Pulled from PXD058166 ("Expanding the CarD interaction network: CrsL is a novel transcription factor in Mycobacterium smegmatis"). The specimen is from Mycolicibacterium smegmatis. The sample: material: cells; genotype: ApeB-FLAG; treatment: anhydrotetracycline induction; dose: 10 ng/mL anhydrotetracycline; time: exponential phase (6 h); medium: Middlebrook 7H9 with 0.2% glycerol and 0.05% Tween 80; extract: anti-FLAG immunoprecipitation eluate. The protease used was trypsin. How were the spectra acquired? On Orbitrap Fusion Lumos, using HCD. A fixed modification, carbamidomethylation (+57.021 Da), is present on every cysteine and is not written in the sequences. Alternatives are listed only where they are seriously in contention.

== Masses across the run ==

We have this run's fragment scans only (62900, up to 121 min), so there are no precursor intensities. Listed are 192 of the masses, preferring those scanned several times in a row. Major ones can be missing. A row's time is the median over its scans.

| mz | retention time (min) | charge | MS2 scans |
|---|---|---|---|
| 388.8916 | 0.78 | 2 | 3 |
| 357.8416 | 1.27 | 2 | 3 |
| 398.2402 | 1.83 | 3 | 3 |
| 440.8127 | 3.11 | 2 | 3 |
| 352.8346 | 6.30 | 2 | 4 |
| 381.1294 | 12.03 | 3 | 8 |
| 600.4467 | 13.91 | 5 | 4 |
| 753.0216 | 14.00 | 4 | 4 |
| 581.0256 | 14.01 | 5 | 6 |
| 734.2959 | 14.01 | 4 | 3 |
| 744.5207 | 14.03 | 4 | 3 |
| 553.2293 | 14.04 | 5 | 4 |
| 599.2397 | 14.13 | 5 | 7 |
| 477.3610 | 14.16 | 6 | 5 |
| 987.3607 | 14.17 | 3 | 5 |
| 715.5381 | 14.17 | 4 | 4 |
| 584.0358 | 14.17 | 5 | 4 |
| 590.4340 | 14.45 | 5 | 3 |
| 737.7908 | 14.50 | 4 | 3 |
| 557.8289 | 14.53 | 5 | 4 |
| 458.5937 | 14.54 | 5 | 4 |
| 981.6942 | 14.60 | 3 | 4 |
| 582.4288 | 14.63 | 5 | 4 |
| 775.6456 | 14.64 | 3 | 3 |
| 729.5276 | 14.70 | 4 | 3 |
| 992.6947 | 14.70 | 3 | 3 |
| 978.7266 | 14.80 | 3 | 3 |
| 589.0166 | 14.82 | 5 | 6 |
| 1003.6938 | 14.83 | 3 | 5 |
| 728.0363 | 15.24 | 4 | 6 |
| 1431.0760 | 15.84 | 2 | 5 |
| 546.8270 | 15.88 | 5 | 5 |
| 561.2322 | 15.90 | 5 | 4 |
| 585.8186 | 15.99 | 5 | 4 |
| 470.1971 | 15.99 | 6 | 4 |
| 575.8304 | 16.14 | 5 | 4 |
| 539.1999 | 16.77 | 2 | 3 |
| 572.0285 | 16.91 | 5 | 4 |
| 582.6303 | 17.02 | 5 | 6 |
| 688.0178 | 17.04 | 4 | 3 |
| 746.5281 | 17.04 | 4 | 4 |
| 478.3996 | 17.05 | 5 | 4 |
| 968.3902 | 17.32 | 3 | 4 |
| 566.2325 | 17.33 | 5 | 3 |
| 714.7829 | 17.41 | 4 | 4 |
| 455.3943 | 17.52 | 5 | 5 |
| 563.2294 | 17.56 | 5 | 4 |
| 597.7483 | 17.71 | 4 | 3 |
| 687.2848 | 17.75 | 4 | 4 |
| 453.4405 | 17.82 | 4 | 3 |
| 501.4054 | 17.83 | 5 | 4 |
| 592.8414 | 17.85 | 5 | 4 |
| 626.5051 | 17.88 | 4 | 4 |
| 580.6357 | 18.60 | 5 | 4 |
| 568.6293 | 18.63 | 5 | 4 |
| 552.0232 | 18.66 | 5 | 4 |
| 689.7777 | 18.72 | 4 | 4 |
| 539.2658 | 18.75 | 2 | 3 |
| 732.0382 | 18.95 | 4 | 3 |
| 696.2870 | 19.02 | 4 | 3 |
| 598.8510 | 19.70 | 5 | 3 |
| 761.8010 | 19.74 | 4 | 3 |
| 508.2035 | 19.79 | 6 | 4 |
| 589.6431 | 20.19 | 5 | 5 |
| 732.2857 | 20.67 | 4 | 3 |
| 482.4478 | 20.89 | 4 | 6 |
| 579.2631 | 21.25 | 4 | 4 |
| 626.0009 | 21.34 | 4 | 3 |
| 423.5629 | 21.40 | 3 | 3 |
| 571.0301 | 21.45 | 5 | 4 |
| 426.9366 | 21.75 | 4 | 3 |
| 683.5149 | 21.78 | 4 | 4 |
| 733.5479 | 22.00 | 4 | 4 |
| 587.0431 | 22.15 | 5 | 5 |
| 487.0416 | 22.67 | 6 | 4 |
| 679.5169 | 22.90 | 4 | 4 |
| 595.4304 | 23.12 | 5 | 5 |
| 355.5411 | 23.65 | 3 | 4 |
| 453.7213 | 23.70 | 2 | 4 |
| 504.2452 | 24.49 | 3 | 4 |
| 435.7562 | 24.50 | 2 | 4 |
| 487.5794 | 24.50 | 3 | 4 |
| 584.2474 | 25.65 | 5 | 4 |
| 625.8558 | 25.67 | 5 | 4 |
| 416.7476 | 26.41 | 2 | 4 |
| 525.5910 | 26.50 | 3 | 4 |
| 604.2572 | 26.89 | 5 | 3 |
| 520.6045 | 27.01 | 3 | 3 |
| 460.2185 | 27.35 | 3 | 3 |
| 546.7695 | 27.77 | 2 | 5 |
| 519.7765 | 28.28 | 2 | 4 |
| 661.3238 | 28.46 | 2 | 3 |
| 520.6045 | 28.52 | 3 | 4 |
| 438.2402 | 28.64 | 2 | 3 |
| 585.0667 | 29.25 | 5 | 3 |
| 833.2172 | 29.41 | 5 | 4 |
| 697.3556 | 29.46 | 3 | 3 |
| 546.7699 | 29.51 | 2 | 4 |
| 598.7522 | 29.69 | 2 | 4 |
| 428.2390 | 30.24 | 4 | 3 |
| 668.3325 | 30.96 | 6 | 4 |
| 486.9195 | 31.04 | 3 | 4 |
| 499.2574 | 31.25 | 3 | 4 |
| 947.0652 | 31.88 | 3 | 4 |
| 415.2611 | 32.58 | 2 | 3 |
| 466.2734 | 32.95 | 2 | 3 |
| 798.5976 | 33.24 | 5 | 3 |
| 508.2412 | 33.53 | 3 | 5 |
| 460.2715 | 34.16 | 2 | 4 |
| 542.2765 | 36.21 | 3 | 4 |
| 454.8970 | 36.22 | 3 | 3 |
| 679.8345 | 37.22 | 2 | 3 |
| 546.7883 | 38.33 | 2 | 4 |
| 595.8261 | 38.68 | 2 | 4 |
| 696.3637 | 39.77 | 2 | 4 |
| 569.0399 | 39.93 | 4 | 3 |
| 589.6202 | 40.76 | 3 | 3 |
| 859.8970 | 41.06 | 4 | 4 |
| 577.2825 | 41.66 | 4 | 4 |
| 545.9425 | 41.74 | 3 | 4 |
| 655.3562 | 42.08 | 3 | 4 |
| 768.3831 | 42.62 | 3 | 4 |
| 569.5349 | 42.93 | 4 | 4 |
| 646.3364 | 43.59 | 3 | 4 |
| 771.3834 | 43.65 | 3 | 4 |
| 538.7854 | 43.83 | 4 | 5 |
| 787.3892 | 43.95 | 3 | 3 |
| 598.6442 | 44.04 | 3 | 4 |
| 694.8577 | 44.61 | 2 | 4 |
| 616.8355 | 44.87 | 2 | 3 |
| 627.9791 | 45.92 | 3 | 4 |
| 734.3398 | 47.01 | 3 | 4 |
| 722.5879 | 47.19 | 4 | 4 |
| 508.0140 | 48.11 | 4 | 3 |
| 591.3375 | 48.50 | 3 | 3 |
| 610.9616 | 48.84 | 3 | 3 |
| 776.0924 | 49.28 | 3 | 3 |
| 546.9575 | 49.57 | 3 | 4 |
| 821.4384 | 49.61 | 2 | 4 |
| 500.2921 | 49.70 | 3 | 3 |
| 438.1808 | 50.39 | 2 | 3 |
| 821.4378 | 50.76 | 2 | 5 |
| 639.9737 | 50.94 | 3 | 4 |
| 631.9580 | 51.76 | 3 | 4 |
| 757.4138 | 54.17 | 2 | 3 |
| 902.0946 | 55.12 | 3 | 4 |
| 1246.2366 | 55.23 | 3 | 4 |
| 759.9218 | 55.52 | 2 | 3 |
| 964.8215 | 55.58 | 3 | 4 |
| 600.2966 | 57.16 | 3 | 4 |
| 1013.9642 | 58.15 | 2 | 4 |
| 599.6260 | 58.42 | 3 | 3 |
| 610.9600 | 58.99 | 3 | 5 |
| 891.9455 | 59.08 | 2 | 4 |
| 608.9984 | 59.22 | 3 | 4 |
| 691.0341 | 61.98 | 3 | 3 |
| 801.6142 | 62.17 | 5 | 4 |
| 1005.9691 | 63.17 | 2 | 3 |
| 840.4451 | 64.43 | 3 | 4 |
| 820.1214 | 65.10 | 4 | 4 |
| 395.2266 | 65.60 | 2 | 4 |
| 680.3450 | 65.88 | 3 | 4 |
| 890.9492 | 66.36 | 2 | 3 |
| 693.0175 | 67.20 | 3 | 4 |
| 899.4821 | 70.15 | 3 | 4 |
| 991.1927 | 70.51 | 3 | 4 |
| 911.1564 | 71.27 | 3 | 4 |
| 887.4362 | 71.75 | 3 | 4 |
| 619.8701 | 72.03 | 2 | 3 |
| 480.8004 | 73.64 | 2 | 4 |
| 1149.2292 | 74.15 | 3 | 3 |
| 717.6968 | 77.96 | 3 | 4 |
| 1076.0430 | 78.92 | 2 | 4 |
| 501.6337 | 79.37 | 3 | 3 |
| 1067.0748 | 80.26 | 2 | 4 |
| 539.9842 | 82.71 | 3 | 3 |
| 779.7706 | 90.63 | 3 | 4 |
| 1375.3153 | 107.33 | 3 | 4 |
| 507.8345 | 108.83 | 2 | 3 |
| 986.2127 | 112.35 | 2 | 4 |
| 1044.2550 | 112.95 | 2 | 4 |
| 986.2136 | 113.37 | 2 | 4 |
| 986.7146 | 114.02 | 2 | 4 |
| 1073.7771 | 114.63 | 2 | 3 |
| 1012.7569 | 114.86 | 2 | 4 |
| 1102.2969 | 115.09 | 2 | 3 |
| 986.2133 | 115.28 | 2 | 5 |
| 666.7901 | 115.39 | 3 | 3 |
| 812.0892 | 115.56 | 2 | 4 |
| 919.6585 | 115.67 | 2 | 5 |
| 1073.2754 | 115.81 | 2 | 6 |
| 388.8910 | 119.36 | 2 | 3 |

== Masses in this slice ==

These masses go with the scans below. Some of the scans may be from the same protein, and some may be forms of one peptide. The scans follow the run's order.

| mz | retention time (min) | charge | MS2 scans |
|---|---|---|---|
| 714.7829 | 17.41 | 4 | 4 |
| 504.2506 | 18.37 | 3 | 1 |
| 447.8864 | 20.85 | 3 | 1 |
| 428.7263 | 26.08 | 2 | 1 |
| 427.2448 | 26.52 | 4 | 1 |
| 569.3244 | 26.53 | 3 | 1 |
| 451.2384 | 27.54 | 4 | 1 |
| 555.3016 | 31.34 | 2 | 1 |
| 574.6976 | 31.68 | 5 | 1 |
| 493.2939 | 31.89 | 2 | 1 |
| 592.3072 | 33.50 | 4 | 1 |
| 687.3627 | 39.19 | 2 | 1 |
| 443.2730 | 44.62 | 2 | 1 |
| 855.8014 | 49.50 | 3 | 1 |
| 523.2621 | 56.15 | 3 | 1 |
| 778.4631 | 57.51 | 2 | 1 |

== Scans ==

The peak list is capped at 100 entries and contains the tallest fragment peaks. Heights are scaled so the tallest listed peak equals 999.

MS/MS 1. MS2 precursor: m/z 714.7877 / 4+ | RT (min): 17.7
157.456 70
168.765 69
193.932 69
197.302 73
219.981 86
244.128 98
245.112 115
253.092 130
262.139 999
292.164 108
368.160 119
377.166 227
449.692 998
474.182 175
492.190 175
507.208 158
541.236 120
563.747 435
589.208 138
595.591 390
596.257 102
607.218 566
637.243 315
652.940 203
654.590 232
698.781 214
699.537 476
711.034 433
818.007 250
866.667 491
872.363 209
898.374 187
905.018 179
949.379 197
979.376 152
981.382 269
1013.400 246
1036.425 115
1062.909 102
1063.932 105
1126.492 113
Rank 1: unknown

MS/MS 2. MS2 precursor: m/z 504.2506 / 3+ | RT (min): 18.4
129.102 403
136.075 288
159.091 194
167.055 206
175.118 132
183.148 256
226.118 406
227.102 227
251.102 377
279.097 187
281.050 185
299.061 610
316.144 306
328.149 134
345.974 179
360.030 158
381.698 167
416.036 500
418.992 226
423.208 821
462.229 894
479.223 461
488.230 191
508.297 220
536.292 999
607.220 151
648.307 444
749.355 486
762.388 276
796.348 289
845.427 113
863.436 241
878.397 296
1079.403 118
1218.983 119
Rank 1: RHEIPETWGTER
Match confidence: 99%
Protein: Uncharacterized protein (MSMEI_1229, I7F7Z3)
Labelled peaks:
ion	m/z
immonium W	159.091
y1	175.118
int PE	227.102
y5-NH3²⁺	316.144
int PET	328.149
b6²⁺	381.698
b3	423.208
y4	462.229
y8-H2O²⁺	479.223
y8²⁺	488.230
a4	508.297
b4	536.292
y5	648.307
y6	749.355
b6	762.388
b7-H2O	845.427
b7	863.436
y7	878.397

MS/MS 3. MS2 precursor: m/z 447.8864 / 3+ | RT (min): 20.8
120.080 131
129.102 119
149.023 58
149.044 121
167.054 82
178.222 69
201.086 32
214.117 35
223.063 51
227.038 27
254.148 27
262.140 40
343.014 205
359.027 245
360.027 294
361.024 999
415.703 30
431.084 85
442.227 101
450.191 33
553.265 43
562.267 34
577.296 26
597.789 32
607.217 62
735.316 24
Rank 1: FAEEAGFDKATR
Match confidence: 60%
Protein: Uncharacterized protein (MSMEI_1229, I7F7Z3), if the peptide is right
Labelled peaks:
ion	m/z
immonium F	120.080
y10-H2O²⁺	553.265
y10²⁺	562.267
y11²⁺	597.789

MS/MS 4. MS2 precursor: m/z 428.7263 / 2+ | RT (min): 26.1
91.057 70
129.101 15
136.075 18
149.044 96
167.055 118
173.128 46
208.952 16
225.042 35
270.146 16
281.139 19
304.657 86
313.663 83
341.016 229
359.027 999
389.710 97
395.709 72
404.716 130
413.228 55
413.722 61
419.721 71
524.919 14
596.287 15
Rank 1: KCGHLGGK
Match confidence: 60%
Protein: Isocitrate lyase (icl, I7G4E1), if the peptide is right
Labelled peaks:
ion	m/z
y1-H2O	129.101
prec-H2O²⁺	419.721
b5	596.287

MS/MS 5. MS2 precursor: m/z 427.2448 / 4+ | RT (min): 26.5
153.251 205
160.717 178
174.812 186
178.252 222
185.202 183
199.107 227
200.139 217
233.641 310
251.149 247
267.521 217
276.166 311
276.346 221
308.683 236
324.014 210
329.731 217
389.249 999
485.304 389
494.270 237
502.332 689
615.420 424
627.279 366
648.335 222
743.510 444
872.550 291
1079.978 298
Rank 1: LHGSVDQPEKIILTR
Match confidence: 99%
Protein: Uncharacterized protein (MSMEI_1229, I7F7Z3)
Labelled peaks:
ion	m/z
b2	251.149
y2	276.166
y3	389.249
y8²⁺	485.304
b5	494.270
y4	502.332
y5	615.420
y6	743.510
y7	872.550

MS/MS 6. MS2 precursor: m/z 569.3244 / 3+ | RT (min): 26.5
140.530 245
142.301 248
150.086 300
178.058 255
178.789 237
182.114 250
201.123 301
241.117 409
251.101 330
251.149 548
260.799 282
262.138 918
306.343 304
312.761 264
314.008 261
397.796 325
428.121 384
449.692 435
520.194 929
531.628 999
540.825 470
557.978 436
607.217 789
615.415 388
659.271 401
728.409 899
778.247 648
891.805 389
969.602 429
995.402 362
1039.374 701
Rank 1: LHGSVDQPEKIILTR
Match confidence: 60%
Protein: Uncharacterized protein (MSMEI_1229, I7F7Z3), if the peptide is right
Labelled peaks:
ion	m/z
b2	251.149
y14³⁺	531.628
y9-NH3²⁺	540.825
y5	615.415
y13²⁺	728.409
y8	969.602

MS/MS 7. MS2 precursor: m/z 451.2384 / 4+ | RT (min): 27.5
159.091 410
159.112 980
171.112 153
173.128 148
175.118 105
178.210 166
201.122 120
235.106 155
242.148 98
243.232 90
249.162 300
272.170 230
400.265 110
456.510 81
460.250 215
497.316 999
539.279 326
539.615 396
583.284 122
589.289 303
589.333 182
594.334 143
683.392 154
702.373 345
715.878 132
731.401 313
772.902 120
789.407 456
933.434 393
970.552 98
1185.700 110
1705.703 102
Rank 1: SVANEDRIYAWPKPR
Match confidence: 99%
Protein: Uncharacterized protein (MSMEI_1229, I7F7Z3)
Labelled peaks:
ion	m/z
immonium W	159.091
a2	159.112
int VA	171.112
y1	175.118
int YA	235.106
y4²⁺	249.162
y2	272.170
y3	400.265
y4	497.316
y13³⁺	539.279
y13³⁺ isotope	539.615
y5	683.392
y11²⁺	715.878
y12²⁺	772.902

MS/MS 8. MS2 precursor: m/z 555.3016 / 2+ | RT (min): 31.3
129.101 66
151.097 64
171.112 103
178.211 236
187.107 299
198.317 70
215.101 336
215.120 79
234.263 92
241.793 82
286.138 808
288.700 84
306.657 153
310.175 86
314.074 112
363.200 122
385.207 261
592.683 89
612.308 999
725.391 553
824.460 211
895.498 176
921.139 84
Rank 1: DVAVLPENPR
Match confidence: 90%
Protein: Uncharacterized protein (MSMEI_1229, I7F7Z3)
Labelled peaks:
ion	m/z
int VA	171.112
a2	187.107
b2	215.101
b3	286.138
y5²⁺	306.657
y6²⁺	363.200
b4	385.207
y5	612.308
y6	725.391
y7	824.460
y8	895.498

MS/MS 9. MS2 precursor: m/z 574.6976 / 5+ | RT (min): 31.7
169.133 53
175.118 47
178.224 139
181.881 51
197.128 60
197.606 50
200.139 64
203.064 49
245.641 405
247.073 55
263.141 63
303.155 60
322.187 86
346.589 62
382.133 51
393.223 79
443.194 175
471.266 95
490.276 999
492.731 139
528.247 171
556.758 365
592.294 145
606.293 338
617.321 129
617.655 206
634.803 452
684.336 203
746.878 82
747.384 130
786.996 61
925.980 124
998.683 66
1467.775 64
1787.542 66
Rank 1: AFERDHEVAGVGVTGKPVIAGSSDPAFR
Match confidence: 90%
Protein: OsmC-like protein (MSMEG_0552, A0QPX5)
Labelled peaks:
ion	m/z
int PV-CO	169.133
y1	175.118
int PV	197.128
int SD	203.064
y4²⁺	245.641
y5²⁺	303.155
y2	322.187
int DHE	382.133
y3	393.223
b7²⁺	443.194
y4	490.276
b8²⁺	492.731
b9²⁺	528.247
b10²⁺	556.758
b11²⁺	606.293
b18³⁺	617.321
b18³⁺ isotope	617.655
b12²⁺	634.803
b13²⁺	684.336

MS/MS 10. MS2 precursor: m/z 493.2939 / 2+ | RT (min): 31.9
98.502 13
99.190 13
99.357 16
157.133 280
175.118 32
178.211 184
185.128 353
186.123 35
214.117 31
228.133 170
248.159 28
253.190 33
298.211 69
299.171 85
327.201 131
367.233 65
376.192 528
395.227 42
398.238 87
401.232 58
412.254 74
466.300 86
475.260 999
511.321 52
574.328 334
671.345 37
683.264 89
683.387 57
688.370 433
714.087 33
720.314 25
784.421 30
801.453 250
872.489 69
Rank 1: LALNVVGSGR
Match confidence: 99%
Protein: Uncharacterized protein (MSMEI_1229, I7F7Z3)
Labelled peaks:
ion	m/z
a2	157.133
y1	175.118
b2	185.128
int NV-CO	186.123
int NV	214.117
int LN	228.133
b3	298.211
int ALN	299.171
int LNV	327.201
y4	376.192
b4-NH3	395.227
int ALNV	398.238
y8²⁺	401.232
b4	412.254
y5	475.260
b5	511.321
y6	574.328
y7-NH3	671.345
y7	688.370
y8-NH3	784.421
y8	801.453
y9	872.489

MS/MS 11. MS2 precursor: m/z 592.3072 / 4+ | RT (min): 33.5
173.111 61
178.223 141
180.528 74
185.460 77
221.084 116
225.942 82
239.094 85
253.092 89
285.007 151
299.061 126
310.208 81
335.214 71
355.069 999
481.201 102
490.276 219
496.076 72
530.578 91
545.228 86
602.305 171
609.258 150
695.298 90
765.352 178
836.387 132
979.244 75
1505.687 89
Rank 1: DHEVAGVGVTGKPVIAGSSDPAFR
Match confidence: 90%
Protein: OsmC-like protein (MSMEG_0552, A0QPX5)
Labelled peaks:
ion	m/z
b2	253.092
b4	481.201
y4	490.276
b6	609.258
b8	765.352
y8	836.387

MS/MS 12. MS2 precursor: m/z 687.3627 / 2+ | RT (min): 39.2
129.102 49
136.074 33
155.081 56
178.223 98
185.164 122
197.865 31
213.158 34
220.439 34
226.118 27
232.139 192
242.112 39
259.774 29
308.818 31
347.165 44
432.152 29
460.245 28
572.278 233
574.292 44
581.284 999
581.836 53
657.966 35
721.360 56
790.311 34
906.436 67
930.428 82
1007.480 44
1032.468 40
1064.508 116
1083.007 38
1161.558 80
Rank 1: LVPGTGQFNLDGR
Match confidence: 99%
Protein: Small ribosomal subunit protein uS9 (rpsI, A0QSP9)
Labelled peaks:
ion	m/z
int PG	155.081
a2	185.164
b2	213.158
y2	232.139
y3	347.165
y4	460.245
y11-H2O²⁺	572.278
y5	574.292
y11²⁺	581.284
y6	721.360
y8	906.436
y9	1007.480
y10	1064.508
y11	1161.558

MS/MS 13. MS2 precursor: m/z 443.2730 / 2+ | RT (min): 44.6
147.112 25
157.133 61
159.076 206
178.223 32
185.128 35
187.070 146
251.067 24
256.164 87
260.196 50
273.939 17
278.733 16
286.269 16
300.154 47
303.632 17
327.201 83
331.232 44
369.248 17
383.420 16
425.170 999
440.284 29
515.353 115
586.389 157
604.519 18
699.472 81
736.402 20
Rank 1: DALAALAIK
Match confidence: 99%
Protein: Uncharacterized protein (MSMEI_1229, I7F7Z3)
Labelled peaks:
ion	m/z
y1	147.112
a2	159.076
b2	187.070
int ALA	256.164
y2	260.196
b3	300.154
int ALAA	327.201
y3	331.232
int LAAL	369.248
y5	515.353
y6	586.389
y7	699.472

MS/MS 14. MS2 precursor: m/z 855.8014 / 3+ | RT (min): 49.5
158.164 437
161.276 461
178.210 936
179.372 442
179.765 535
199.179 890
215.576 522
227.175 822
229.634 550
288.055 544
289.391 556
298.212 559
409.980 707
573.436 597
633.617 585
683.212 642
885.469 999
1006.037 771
Rank 1: LLAAGEGIAPLSSEQAAVRLEDQVK
Match confidence: 60%
Protein: [NADP+] succinate-semialdehyde dehydrogenase (MSMEG_6452, A0R678), if the peptide is right
Labelled peaks:
ion	m/z
a2	199.179
b2	227.175
b3	298.212
y16²⁺	885.469
y19²⁺	1006.037

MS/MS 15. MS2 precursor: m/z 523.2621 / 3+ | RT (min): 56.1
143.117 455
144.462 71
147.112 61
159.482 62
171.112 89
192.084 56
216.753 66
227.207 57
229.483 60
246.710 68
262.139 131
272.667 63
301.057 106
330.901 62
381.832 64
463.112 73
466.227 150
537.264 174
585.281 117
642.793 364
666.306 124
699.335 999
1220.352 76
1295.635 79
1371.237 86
Rank 1: GLLDRFAEEAGFDK
Match confidence: 99%
Protein: Uncharacterized protein (MSMEI_1229, I7F7Z3)
Labelled peaks:
ion	m/z
a2	143.117
y1	147.112
b2	171.112
y2	262.139
y4	466.227
y5	537.264
y10²⁺	585.281
y11²⁺	642.793
y6	666.306
y12²⁺	699.335

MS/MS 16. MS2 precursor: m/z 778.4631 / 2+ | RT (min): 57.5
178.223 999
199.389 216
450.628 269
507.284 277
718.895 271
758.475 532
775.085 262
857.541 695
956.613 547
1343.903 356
Rank 1: FAGPNLVVGNTILLK
Match confidence: 60%
Protein: [NADP+] succinate-semialdehyde dehydrogenase (MSMEG_6452, A0R678), if the peptide is right
Labelled peaks:
ion	m/z
y7	758.475
y8	857.541
y9	956.613

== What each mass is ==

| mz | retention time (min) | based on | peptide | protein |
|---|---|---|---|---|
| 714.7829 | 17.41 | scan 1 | unknown | - |
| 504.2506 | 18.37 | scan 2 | RHEIPETWGTER | Uncharacterized protein (I7F7Z3) |
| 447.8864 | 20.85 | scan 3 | FAEEAGFDKATR (uncertain) | Uncharacterized protein (I7F7Z3), if the peptide is right |
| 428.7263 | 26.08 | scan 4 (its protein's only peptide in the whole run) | KCGHLGGK (uncertain) | icl, if the peptide is right (rests on one peptide) |
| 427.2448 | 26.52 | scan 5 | LHGSVDQPEKIILTR | Uncharacterized protein (I7F7Z3) |
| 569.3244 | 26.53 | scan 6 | LHGSVDQPEKIILTR (uncertain) | Uncharacterized protein (I7F7Z3), if the peptide is right |
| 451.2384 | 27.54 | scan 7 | SVANEDRIYAWPKPR | Uncharacterized protein (I7F7Z3) |
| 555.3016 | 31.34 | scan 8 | DVAVLPENPR | Uncharacterized protein (I7F7Z3) |
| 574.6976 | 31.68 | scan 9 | AFERDHEVAGVGVTGKPVIAGSSDPAFR | OsmC-like protein (A0QPX5) |
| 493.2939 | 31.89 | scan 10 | LALNVVGSGR | Uncharacterized protein (I7F7Z3) |
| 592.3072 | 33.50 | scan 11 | DHEVAGVGVTGKPVIAGSSDPAFR | OsmC-like protein (A0QPX5) |
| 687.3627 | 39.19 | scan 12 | LVPGTGQFNLDGR | rpsI |
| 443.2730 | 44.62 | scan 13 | DALAALAIK | Uncharacterized protein (I7F7Z3) |
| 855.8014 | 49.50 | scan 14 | LLAAGEGIAPLSSEQAAVRLEDQVK (uncertain) | [NADP+] succinate-semialdehyde dehydrogenase (A0R678), if the peptide is right |
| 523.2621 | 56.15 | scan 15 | GLLDRFAEEAGFDK | Uncharacterized protein (I7F7Z3) |
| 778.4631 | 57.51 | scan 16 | FAGPNLVVGNTILLK (uncertain) | [NADP+] succinate-semialdehyde dehydrogenase (A0R678), if the peptide is right |

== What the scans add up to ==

- Scans 2, 5, 7, 8, 10, 13 and 15: 7 peptides of Uncharacterized protein (MSMEI_1229, I7F7Z3). These scans cover residues 42-53, 100-124, 226-239, 316-325, 335-349 and 482-490 of its 512 residues. Scans 3 and 6 may belong here too.
- Scans 9 and 11: 2 peptides of OsmC-like protein (MSMEG_0552, A0QPX5). These scans cover residues 31-58 of its 164 residues.